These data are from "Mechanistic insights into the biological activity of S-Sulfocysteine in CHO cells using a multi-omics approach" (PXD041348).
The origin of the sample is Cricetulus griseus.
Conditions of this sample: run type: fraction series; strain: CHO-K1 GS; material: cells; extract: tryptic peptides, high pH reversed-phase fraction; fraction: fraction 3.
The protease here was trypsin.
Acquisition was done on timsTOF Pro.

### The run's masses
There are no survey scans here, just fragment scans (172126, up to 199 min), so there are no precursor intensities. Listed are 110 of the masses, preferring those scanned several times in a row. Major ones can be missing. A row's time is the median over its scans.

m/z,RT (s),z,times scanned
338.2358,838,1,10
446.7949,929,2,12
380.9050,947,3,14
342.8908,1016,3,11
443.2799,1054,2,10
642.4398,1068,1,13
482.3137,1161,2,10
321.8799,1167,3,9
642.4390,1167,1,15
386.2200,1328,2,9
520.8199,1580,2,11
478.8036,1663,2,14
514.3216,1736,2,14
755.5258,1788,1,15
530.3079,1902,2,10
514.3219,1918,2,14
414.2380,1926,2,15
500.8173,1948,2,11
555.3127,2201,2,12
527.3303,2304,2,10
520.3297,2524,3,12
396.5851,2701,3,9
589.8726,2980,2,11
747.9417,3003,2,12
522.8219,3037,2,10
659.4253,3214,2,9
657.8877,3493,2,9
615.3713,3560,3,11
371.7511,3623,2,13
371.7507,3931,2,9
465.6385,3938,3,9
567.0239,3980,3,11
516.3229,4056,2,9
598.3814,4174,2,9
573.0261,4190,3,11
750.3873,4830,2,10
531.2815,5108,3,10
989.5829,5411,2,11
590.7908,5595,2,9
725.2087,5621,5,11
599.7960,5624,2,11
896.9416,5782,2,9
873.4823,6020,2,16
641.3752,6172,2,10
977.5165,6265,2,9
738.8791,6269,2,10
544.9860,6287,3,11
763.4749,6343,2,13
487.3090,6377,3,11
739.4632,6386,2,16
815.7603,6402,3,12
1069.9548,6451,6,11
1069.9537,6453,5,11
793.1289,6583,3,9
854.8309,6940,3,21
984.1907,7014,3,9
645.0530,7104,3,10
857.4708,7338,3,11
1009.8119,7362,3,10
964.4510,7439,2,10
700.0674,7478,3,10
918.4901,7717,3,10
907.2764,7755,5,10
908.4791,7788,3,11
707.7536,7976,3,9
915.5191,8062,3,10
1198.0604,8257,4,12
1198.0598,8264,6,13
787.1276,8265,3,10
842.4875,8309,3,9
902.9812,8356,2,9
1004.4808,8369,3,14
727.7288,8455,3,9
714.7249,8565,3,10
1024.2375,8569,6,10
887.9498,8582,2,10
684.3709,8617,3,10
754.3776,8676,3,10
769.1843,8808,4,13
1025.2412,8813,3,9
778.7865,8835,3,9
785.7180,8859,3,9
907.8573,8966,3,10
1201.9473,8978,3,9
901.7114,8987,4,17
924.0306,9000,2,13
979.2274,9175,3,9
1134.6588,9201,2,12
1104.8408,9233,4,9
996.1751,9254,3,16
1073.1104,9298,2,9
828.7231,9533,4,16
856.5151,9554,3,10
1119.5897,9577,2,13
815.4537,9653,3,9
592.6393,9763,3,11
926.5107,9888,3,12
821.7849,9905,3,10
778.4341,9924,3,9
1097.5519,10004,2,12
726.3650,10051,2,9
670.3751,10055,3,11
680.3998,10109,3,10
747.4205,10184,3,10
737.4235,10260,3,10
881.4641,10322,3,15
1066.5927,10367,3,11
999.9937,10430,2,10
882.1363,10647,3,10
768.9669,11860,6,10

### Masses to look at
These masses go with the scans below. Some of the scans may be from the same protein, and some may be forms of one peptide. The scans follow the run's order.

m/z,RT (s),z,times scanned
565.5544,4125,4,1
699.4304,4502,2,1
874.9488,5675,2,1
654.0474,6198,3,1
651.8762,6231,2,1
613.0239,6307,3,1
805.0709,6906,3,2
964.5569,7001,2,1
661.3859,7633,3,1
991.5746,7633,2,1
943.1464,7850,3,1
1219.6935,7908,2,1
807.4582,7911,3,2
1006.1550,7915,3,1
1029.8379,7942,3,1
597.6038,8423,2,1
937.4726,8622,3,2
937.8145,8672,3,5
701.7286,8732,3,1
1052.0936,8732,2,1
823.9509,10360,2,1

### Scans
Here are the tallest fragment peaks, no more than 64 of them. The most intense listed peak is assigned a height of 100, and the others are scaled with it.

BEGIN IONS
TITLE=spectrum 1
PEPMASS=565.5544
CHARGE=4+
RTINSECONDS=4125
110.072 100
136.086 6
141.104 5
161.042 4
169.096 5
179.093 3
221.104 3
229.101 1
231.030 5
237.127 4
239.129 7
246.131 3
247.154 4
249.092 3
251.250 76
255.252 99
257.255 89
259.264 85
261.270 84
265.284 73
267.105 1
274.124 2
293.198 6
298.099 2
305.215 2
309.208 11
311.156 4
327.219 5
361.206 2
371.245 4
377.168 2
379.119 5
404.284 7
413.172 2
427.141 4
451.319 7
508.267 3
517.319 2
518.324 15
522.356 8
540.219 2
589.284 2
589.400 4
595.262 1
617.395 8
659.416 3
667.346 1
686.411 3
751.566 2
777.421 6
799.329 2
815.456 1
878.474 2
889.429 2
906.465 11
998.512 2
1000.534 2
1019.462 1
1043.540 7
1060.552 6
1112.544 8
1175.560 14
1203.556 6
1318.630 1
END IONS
Possible identities:
- (+304.21)-VNVC(+57.02)EHC(+57.02)LVANHAK(+304.21) [near certain, 99%]
From: Zinc finger protein-like 1 (Zfpl1, A0A9J7FNE3)
Labelled peaks: 110.072 Imm-H, 518.324 b_2, 1175.560 a_7, 906.465 b_5, 522.356 y_2, 617.395 b_3, 404.284 b_1, 451.319 y_1, 777.421 b_4, 1203.556 b_7, 589.400 a_3, 427.141 int C(+57.02)EH, 659.416 y_3, 878.474 a_5, 305.215 intact tag, 889.429 b_5-17, 540.219 int EHC(+57.02)L

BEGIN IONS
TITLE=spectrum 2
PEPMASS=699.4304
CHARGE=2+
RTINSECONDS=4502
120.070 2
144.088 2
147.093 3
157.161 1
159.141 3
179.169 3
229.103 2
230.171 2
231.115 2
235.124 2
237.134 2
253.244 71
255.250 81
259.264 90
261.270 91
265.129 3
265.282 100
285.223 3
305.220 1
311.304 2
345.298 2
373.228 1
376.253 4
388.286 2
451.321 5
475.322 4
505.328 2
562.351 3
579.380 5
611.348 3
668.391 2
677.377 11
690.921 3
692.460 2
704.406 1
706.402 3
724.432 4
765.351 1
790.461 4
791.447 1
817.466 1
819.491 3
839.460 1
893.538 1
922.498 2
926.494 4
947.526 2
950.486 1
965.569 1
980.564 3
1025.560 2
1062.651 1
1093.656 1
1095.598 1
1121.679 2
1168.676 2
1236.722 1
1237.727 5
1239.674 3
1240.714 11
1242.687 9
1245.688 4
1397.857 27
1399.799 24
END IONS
Possible identities:
- (+304.21)-ISSNIQK(+304.21) [very likely, 90%]
From: Syntaxin-7 (Stx7, A0A061IGQ3)
Labelled peaks: 1397.857 precursor, 579.380 y_2, 451.321 y_1, 980.564 y_6, 706.402 b_4, 819.491 b_5, 690.921 precursor-17^2, 562.351 y_2-17, 692.460 y_3, 505.328 b_2, 893.538 y_5

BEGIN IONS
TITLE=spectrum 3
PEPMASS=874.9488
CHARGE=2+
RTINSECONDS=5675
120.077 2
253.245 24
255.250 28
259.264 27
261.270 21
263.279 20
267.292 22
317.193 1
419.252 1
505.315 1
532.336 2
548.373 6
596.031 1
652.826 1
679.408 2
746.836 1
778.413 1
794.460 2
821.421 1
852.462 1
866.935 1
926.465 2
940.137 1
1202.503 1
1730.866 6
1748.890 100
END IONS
Possible identities:
- (+304.21)-NIFSC(+57.02)C(+57.02)DPK(+304.21) [very likely, 90%]
From: Protein tyrosine phosphatase domain-containing protein 1 (Ptpdc1, A0A9J7JJ14)
Labelled peaks: 1748.890 precursor, 548.373 y_2, 120.077 Imm-F, 679.408 b_3, 532.336 b_2, 926.465 b_5, 419.252 b_1

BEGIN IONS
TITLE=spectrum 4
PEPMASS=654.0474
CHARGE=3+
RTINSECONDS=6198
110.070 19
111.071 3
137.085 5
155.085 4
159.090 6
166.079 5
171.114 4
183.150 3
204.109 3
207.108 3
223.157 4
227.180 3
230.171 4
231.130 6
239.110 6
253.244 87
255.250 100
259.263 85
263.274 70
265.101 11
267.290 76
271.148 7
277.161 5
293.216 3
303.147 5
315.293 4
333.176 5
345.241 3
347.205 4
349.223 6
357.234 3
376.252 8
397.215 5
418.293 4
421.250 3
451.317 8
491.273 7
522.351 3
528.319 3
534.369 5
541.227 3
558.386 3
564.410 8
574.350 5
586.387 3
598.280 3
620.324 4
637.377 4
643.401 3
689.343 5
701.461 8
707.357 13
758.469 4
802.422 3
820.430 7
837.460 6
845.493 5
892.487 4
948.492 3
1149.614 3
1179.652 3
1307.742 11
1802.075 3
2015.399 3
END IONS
Possible identities:
- (+304.21)-DAESLQPLTHLK(+304.21) [very likely, 90%]
From: Protein tyrosine phosphatase domain-containing protein 1 (Ptpdc1, A0A9J7JJ14)
Labelled peaks: 110.070 Imm-H, 707.357 b_4, 564.410 y_2, 701.461 y_3, 451.317 y_1, 491.273 b_2, 820.430 b_5, 689.343 b_4-18, 620.324 b_3, 802.422 b_5-18, 948.492 b_6

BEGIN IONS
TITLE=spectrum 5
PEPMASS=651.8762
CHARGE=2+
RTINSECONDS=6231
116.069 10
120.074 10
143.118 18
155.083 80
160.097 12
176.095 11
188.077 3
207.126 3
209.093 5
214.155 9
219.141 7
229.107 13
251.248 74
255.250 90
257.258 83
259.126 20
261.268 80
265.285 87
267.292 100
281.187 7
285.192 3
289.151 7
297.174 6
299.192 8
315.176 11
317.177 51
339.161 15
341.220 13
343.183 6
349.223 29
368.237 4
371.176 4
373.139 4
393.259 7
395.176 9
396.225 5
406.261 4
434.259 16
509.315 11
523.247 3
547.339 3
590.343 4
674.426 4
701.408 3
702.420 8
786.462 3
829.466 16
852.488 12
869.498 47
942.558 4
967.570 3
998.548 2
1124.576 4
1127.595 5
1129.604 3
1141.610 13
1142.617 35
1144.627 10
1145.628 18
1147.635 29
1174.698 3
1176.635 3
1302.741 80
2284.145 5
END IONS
Possible identities:
- (+304.21)-EPGLQIWR [toss-up, 45%]
From: Gelsolin (H671_6g15713, A0A061HXN7), if the peptide is right
Labelled peaks: 1302.741 precursor, 869.498 y_7, 434.259 b_1, 829.466 b_5, 852.488 y_7-17, 942.558 b_6, 406.261 a_1, 701.408 b_4

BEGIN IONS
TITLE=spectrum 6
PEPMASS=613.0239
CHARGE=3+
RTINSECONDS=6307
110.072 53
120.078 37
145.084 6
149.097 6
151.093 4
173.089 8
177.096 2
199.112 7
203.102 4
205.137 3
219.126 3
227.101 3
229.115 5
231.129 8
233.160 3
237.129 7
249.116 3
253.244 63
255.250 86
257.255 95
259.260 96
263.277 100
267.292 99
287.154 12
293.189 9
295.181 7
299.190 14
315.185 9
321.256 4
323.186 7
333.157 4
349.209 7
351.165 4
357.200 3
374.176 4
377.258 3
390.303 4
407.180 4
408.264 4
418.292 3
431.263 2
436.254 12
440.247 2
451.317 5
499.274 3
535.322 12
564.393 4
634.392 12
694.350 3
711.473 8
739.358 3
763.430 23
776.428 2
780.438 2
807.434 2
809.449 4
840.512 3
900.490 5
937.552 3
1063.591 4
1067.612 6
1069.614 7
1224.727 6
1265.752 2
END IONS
Possible identities:
- (+304.21)-MVVEHPEFLK(+304.21) [near certain, 99%]
From: Gelsolin (H671_6g15713, A0A061HXN7)
Labelled peaks: 110.072 Imm-H, 120.078 Imm-F, 763.430 b_4, 535.322 b_2, 634.392 b_3, 436.254 b_1, 711.473 y_3, 451.317 y_1, 900.490 b_5, 408.264 a_1, 937.552 y_5, 499.274 b_6^2, 840.512 y_4

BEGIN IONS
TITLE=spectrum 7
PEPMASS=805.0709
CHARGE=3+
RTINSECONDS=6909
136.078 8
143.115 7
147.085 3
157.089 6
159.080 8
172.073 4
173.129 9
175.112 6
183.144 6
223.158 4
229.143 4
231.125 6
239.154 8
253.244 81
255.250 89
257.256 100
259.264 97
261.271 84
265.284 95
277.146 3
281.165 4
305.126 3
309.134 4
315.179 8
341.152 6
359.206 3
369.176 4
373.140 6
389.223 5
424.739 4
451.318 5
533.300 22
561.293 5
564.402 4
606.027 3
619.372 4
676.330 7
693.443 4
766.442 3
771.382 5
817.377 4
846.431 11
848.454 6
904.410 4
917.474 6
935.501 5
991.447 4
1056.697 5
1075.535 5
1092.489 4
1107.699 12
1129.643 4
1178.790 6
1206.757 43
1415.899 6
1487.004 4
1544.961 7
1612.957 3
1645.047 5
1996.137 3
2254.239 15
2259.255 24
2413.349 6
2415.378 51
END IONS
Possible identities:
- (+304.21)-GGNPFASLVSSTSSGEGSQPSR [very likely, 85%]
From: Ubiquilin 1 (Ubqln1, A0A8C2LS57)
Labelled peaks: 533.300 b_3, 848.454 b_6, 917.474 b_7-18, 935.501 b_7, 1092.489 y_11, 904.410 y_9, 1129.643 b_9-18, 991.447 y_10, 817.377 y_8, 359.206 y_3

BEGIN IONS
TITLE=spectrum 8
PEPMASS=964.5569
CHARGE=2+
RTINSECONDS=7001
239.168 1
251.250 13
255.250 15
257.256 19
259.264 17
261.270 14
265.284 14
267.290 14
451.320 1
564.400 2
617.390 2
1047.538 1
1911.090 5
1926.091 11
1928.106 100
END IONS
Possible identities:
- (+304.21)-AGALNSNDAFVLK(+304.21) [very likely, 90%]
From: Gelsolin (H671_6g15713, A0A061HXN7)
Labelled peaks: 1928.106 precursor, 617.390 b_4, 564.400 y_2, 451.320 y_1, 1047.538 b_8

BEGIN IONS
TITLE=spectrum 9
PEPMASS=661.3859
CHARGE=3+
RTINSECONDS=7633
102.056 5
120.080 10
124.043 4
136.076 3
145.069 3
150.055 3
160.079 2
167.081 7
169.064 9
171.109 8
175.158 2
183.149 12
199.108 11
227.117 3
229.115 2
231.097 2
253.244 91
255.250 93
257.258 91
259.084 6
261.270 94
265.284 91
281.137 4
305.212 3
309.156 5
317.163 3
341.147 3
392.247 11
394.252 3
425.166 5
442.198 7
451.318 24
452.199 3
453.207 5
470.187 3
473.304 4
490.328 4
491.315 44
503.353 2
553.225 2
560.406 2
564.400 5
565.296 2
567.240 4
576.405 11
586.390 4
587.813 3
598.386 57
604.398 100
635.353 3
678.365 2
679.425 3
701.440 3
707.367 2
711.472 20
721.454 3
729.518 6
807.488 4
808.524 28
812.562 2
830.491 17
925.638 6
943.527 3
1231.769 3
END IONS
Possible identities:
- (+304.21)-SVLPEGGETPLFK(+304.21) [near certain, 99%]
From: Gelsolin (H671_6g15713, A0A061HXN7)
Labelled peaks: 604.398 b_3, 598.386 y_2, 491.315 b_2, 808.524 y_4, 451.318 y_1, 711.472 y_3, 830.491 b_5, 576.405 a_3, 392.247 b_1, 120.080 Imm-F, 102.056 Imm-E, 473.304 b_2-18, 586.390 b_3-18, 470.187 int PEGGE, 701.440 b_4, 341.147 int PEGG, 305.212 intact tag

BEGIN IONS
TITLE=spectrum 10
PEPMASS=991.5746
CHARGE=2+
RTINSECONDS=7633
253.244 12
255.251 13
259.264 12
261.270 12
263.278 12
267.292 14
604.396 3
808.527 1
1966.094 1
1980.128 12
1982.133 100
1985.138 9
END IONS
Possible identities:
- (+304.21)-SVLPEGGETPLFK(+304.21) [toss-up, 60%]
From: Gelsolin (H671_6g15713, A0A061HXN7), if the peptide is right
Labelled peaks: 1982.133 precursor, 604.396 b_3, 808.527 y_4

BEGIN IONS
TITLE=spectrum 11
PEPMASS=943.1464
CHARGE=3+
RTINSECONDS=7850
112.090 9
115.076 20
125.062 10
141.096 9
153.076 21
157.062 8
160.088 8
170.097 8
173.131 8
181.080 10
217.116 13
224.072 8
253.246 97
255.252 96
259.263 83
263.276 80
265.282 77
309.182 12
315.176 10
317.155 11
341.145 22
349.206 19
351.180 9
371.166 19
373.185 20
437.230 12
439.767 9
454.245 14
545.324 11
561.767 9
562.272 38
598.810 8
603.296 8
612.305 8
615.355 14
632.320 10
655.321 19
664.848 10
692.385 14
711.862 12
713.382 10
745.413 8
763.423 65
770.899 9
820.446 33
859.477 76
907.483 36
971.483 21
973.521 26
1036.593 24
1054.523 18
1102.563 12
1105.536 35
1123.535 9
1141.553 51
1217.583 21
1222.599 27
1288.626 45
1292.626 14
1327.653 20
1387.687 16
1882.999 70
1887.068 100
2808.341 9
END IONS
Possible identities:
- (+304.21)-VSNSAGSM(+15.99)SVSLVADENPFAQGALR [near certain, 99%]
From: Gelsolin (H671_6g15713, A0A061HXN7)
Labelled peaks: 859.477 y_8, 763.423 b_5, 1141.553 b_9, 1288.626 y_12, 907.483 b_7, 820.446 b_6, 1222.599 b_10-18, 973.521 y_9, 341.145 int ENP, 1217.583 y_11, 1327.653 b_11, 1054.523 b_8, 1387.687 y_13, 692.385 b_4, 615.355 y_6, 1102.563 y_10, 1123.535 b_9-18, 745.413 b_5-18

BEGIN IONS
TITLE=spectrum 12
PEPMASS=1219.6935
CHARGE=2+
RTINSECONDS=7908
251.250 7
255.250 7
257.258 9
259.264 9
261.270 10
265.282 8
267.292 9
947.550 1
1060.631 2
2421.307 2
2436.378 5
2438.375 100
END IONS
Possible identities:
- (+304.21)-QTQVSVLPEGGETPLFK(+304.21) [toss-up, 60%]
From: Gelsolin (H671_6g15713, A0A061HXN7), if the peptide is right
Labelled peaks: 2438.375 precursor, 1060.631 b_7, 947.550 b_6

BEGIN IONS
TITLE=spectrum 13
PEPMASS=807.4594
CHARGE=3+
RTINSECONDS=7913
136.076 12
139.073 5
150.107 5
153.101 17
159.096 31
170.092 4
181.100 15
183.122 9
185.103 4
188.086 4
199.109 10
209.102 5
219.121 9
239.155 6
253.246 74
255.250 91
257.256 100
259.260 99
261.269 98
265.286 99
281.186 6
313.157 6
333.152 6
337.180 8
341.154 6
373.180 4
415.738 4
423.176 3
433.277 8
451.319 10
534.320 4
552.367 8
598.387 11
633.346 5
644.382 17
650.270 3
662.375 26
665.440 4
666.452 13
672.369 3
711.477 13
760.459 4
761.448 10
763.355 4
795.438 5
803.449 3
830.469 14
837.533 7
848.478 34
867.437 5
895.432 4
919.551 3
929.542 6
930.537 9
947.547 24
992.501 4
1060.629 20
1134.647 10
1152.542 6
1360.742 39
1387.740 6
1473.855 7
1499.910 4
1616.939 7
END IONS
Compared with scan 9, the neutral mass is about 438.22 Da heavier. Shared peaks include scan 9's y_1, y_2 and y_3.
Possible identities:
- (+304.21)-QTQVSVLPEGGET(-18.01)PLFK(+304.21) [toss-up, 60%]
- (+304.21)-QTQVSVLPEGGE(-18.01)TPLFK(+304.21) [long shot, 25%]
The peaks do not settle the modification site.
From: Gelsolin (H671_6g15713, A0A061HXN7)
Labelled peaks (best match): 1360.742 y_10, 848.478 b_5, 662.375 b_3, 947.547 b_6, 1060.629 b_7, 830.469 y_13^2, 711.477 y_3, 598.387 y_2, 1134.647 y_8, 451.319 y_1, 761.448 b_4, 433.277 b_1, 929.542 b_6-18, 534.320 b_2, 919.551 a_6

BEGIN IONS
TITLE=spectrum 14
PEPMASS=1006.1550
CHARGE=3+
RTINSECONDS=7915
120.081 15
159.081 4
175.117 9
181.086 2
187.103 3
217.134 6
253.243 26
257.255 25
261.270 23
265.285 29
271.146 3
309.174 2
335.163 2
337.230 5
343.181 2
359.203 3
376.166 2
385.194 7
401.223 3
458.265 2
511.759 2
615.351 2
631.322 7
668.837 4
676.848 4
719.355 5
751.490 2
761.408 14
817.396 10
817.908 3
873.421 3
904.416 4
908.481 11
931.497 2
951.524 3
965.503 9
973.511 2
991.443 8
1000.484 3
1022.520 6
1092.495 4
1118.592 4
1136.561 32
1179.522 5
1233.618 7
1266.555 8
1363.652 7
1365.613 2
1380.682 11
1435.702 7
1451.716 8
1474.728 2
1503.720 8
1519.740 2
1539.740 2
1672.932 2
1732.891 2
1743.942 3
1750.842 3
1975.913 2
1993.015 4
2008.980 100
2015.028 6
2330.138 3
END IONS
Relative to scan 7, this peptide measures about 603.25 Da heavier. Recurring here: that scan's y_3, y_9, y_10 and y_11. Shifted by that mass: that scan's b_3 to 1136.561 (b_8 here), b_6 to 1451.716 (b_11 here).
Possible identities:
- (+304.21)-AQEQFGGNPFASLVSSTSSGEGSQPSR [near certain, 99%]
From: Ubiquilin 1 (Ubqln1, A0A8C2LS57)
Labelled peaks: 2008.980 b_17-17, 1136.561 b_8, 120.081 Imm-F, 761.408 b_4, 1380.682 b_10, 908.481 b_5, 175.117 y_1, 965.503 b_6, 1266.555 y_13, 991.443 y_10, 1451.716 b_11, 1233.618 b_9, 1363.652 b_10-17, 631.322 y_6, 1022.520 b_7, 1179.522 y_12, 904.416 y_9, 1092.495 y_11, 359.203 y_3, 1000.484 precursor-17^3, 1732.891 b_14-18, 1365.613 y_14, 615.351 b_3-18

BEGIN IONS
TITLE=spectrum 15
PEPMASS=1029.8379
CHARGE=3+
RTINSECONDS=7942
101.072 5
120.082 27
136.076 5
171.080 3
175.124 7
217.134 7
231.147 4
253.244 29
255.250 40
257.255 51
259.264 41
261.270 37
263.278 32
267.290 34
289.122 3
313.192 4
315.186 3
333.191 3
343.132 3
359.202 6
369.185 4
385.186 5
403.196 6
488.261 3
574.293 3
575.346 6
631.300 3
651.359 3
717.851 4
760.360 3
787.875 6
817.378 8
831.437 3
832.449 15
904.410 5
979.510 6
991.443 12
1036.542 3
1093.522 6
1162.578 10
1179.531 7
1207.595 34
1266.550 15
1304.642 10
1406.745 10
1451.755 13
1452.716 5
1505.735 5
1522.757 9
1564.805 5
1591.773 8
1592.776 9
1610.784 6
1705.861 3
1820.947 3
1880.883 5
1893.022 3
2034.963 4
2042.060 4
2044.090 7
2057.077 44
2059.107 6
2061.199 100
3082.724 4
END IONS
Relative to scan 14, the neutral mass is about 71.05 Da heavier. Shared peaks include scan 14's y_3, y_9, y_10, y_12 and y_13. Shifted by that mass: scan 14's b_4 to 832.449 (b_5 here), b_5 to 979.510 (b_6 here), b_6 to 1036.542 (b_7 here), b_8 to 1207.595 (b_9 here), b_9 to 1304.642 (b_10 here).
Possible identities:
- (+304.21)-AAQEQFGGNPFASLVSSTSSGEGSQPSR [near certain, 99%]
From: Ubiquilin 1 (Ubqln1, A0A8C2LS57)
Labelled peaks: 1207.595 b_9, 120.082 Imm-F, 1266.550 y_13, 832.449 b_5, 991.443 y_10, 1304.642 b_10, 1522.757 b_12, 1592.776 b_13-17, 1591.773 b_13-18, 817.378 y_8, 1179.531 y_12, 979.510 b_6, 403.196 int PFAS, 575.346 b_3, 359.202 y_3, 1880.883 y_19, 904.410 y_9, 1505.735 b_12-17, 101.072 Imm-Q, 2034.963 y_21-17, 760.360 y_7, 1036.542 b_7, 574.293 y_5, 1705.861 b_14-17

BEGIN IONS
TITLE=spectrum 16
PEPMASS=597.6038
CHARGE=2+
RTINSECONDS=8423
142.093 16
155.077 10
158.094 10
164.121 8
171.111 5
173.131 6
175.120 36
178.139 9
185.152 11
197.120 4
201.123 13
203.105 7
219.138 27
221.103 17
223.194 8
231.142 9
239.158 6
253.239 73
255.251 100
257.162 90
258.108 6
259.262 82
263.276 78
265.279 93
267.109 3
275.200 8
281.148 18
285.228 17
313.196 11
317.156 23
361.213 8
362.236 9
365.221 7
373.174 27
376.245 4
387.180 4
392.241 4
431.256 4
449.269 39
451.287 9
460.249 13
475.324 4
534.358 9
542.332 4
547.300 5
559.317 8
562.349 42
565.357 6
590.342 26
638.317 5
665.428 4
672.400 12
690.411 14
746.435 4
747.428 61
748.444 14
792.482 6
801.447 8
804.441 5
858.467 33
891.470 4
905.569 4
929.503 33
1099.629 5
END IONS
Possible identities: not identified
Several fragments fit a peptide of similar m/z: (+304.21)-SGLQGLAGEIVGEVR [z=3] - 175.120 y_1, 449.269 b_2, 460.249 y_4, 559.317 y_5, 562.349 b_3, 672.400 y_6, 690.411 b_4, 747.428 b_5, 801.447 y_7, 858.467 y_8, 929.503 y_9

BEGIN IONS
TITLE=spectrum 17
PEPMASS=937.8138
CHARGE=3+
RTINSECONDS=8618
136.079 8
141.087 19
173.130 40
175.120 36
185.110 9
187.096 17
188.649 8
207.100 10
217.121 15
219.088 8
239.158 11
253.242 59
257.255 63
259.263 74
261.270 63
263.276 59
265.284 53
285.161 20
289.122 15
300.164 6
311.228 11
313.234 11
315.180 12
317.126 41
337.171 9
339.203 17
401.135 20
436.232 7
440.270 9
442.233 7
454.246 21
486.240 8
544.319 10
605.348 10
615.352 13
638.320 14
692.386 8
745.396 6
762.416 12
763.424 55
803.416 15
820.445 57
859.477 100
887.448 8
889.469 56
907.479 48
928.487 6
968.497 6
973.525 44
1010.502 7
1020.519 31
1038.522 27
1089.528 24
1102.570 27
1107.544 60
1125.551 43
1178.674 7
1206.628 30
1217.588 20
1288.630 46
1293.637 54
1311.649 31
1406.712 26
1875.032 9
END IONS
Relative to scan 11, this peptide measures about 16.00 Da lighter. The peaks in common include that scan's b_6, b_7, y_6, y_8, y_9, y_10, y_11 and y_12. Moved by the same mass: scan 11's b_8 to 1038.522, b_9 to 1125.551, b_11 to 1311.649.
Possible identities:
- (+304.21)-VSNSAGSMSVSLVADENPFAQGALR [near certain, 99%]
From: Gelsolin (H671_6g15713, A0A061HXN7)
Labelled peaks: 859.477 y_8, 1107.544 b_9-18, 820.445 b_6, 889.469 b_7-18, 763.424 b_5, 1293.637 b_11-18, 907.479 b_7, 1288.630 y_12, 973.525 y_9, 1125.551 b_9, 175.120 y_1, 1020.519 b_8-18, 1311.649 b_11, 1206.628 b_10-18, 1102.570 y_10, 1038.522 b_8, 1406.712 b_12-18, 1217.588 y_11, 803.416 b_6-17, 615.352 y_6, 762.416 y_7, 544.319 y_5, 605.348 b_3, 692.386 b_4, 887.448 y_17^2, 745.396 y_7-17

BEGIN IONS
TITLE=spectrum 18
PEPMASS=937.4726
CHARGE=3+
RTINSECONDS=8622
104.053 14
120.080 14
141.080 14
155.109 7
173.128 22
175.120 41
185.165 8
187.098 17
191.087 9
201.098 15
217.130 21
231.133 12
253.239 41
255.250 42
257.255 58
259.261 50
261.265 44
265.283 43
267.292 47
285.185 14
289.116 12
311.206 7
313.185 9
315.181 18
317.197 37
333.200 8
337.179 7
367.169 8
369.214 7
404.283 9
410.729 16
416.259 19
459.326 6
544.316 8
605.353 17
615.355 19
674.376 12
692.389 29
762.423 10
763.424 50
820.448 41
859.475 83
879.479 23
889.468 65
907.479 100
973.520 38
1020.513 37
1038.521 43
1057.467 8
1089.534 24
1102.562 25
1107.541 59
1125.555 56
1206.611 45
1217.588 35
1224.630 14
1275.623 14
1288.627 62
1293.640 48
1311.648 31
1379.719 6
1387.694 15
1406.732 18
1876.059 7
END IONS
Possible identities: none found

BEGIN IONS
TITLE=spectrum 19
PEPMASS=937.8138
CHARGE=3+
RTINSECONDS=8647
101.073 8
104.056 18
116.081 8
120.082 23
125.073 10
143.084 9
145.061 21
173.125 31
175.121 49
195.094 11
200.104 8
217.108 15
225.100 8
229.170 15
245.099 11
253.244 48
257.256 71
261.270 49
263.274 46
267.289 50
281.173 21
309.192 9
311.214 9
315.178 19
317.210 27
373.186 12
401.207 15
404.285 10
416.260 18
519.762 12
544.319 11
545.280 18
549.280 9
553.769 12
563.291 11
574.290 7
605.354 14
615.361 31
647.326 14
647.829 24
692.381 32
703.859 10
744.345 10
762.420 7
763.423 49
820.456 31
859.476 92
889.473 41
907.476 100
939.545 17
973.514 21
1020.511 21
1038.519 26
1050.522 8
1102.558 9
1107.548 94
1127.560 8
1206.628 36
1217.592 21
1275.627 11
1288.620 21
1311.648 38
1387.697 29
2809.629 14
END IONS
The same precursor as scan 17 and at about the same time. The peaks in common include that scan's y_5, y_6, y_7, y_8, y_9, y_10, y_11 and y_12.
Possible identities:
- (+304.21)-VSNSAGSMSVSLVADENPFAQGALR [near certain, 99%]
From: Gelsolin (H671_6g15713, A0A061HXN7)
Labelled peaks: 907.476 b_7, 1107.548 b_9-18, 859.476 y_8, 175.121 y_1, 763.423 b_5, 889.473 b_7-18, 1311.648 b_11, 692.381 b_4, 615.361 y_6, 820.456 b_6, 1387.697 y_13, 1038.519 b_8, 120.082 Imm-F, 1020.511 b_8-18, 973.514 y_9, 1288.620 y_12, 1217.592 y_11, 145.061 int GS, 416.260 y_4, 605.354 b_3, 544.319 y_5, 404.285 b_1, 1102.558 y_10, 200.104 int AQ, 762.420 y_7

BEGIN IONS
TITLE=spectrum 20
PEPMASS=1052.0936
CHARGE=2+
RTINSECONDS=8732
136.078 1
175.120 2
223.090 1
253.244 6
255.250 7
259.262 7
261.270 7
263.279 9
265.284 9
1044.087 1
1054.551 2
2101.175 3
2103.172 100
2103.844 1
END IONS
Possible identities:
- (+304.21)-IVEGVSQPIWLVSDTR [toss-up, 60%]
From: Phosphomevalonate kinase (Pmvk, G3HBY5), if the peptide is right
Labelled peaks: 2103.172 precursor, 175.120 y_1

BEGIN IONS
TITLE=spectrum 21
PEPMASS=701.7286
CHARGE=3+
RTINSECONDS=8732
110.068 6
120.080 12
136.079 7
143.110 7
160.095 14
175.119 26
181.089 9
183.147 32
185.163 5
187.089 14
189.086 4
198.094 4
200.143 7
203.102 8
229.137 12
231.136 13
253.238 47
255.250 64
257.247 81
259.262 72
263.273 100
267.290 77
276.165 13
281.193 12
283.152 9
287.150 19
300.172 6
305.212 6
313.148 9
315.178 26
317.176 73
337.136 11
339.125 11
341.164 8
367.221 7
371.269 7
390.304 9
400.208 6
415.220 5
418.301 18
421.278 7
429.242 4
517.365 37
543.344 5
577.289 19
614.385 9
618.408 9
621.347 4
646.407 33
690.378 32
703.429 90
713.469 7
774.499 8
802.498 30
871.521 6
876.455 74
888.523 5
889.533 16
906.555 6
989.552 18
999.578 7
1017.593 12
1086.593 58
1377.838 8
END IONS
Possible identities:
- (+304.21)-IVEGVSQPIWLVSDTR [near certain, 99%]
From: Phosphomevalonate kinase (Pmvk, G3HBY5)
Labelled peaks: 703.429 b_4, 876.455 y_7, 1086.593 y_9, 517.365 b_2, 646.407 b_3, 690.378 y_6, 802.498 b_5, 175.119 y_1, 577.289 y_5, 989.552 y_8, 418.301 b_1, 889.533 b_6, 276.165 y_2, 1017.593 b_7, 313.148 int SQP, 390.304 a_1, 618.408 a_3, 774.499 a_5, 999.578 b_7-18, 871.521 b_6-18, 305.212 intact tag, 415.220 int LVSD

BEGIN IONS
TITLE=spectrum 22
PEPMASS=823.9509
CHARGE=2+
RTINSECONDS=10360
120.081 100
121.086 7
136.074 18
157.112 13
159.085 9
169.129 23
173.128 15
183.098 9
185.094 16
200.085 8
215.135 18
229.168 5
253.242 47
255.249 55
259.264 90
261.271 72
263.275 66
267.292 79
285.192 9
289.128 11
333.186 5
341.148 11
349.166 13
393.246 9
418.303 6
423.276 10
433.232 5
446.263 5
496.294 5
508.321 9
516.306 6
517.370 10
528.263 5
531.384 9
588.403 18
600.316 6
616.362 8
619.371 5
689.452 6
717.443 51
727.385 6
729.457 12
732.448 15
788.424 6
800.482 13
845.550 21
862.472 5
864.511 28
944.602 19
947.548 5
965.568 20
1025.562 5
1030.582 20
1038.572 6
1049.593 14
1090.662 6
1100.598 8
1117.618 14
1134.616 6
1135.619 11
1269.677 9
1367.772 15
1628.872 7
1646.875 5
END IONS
Possible identities:
- (+304.21)-LVAEFTTSLTNF [near certain, 99%]
From: Syntaxin-7 (Stx7, A0A061IGQ3)
Labelled peaks: 120.081 Imm-F, 717.443 b_4, 864.511 b_5, 965.568 b_6, 588.403 b_3, 1367.772 b_10, 1135.619 b_8-18, 517.370 b_2, 121.086 Imm-F M+1, 689.452 a_4, 418.303 b_1, 947.548 b_6-18

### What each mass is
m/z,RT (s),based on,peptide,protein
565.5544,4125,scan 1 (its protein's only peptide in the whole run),(+304.21)-VNVC(+57.02)EHC(+57.02)LVANHAK(+304.21),Zfpl1 (rests on one peptide)
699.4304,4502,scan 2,(+304.21)-ISSNIQK(+304.21),Stx7
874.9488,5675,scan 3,(+304.21)-NIFSC(+57.02)C(+57.02)DPK(+304.21),Ptpdc1
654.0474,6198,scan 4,(+304.21)-DAESLQPLTHLK(+304.21),Ptpdc1
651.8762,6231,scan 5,(+304.21)-EPGLQIWR (only a guess),"Gelsolin (A0A061HXN7), if the peptide is right"
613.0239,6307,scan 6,(+304.21)-MVVEHPEFLK(+304.21),Gelsolin (A0A061HXN7)
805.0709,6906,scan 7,(+304.21)-GGNPFASLVSSTSSGEGSQPSR,Ubqln1
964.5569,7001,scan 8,(+304.21)-AGALNSNDAFVLK(+304.21),Gelsolin (A0A061HXN7)
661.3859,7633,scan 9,(+304.21)-SVLPEGGETPLFK(+304.21),Gelsolin (A0A061HXN7)
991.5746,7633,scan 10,(+304.21)-SVLPEGGETPLFK(+304.21) (uncertain),"Gelsolin (A0A061HXN7), if the peptide is right"
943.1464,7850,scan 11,(+304.21)-VSNSAGSM(+15.99)SVSLVADENPFAQGALR,Gelsolin (A0A061HXN7)
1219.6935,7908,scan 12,(+304.21)-QTQVSVLPEGGETPLFK(+304.21) (uncertain),"Gelsolin (A0A061HXN7), if the peptide is right"
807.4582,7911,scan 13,(+304.21)-QTQVSVLPEGGET(-18.01)PLFK(+304.21) (site uncertain),Gelsolin (A0A061HXN7)
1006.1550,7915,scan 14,(+304.21)-AQEQFGGNPFASLVSSTSSGEGSQPSR,Ubqln1
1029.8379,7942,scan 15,(+304.21)-AAQEQFGGNPFASLVSSTSSGEGSQPSR,Ubqln1
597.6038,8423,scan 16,unlabelled,-
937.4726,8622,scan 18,unlabelled,-
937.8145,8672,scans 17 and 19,(+304.21)-VSNSAGSMSVSLVADENPFAQGALR,Gelsolin (A0A061HXN7)
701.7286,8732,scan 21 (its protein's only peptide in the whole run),(+304.21)-IVEGVSQPIWLVSDTR,Pmvk (rests on one peptide)
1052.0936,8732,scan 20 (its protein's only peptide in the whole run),(+304.21)-IVEGVSQPIWLVSDTR (uncertain),"Pmvk, if the peptide is right (rests on one peptide)"
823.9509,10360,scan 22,(+304.21)-LVAEFTTSLTNF,Stx7

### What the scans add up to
- Scans 2 and 22: 2 peptides of Syntaxin-7 (Stx7, A0A061IGQ3). These scans cover residues 18-24 and 93-104 of its 261 residues.
- Scans 3 and 4: 2 peptides of Protein tyrosine phosphatase domain-containing protein 1 (Ptpdc1, A0A9J7JJ14). These scans cover residues 297-305 and 425-436 of its 799 residues.
- Scans 6, 8, 9, 11, 13, 17 and 19: 5 peptides of Gelsolin (H671_6g15713, A0A061HXN7). These scans cover residues 48-57, 299-323, 370-386 and 581-593 of its 778 residues. Scans 5, 10 and 12 may belong here too.
- Scans 7, 14 and 15: 3 peptides of Ubiquilin 1 (Ubqln1, A0A8C2LS57). These scans cover residues 278-305 of its 581 residues.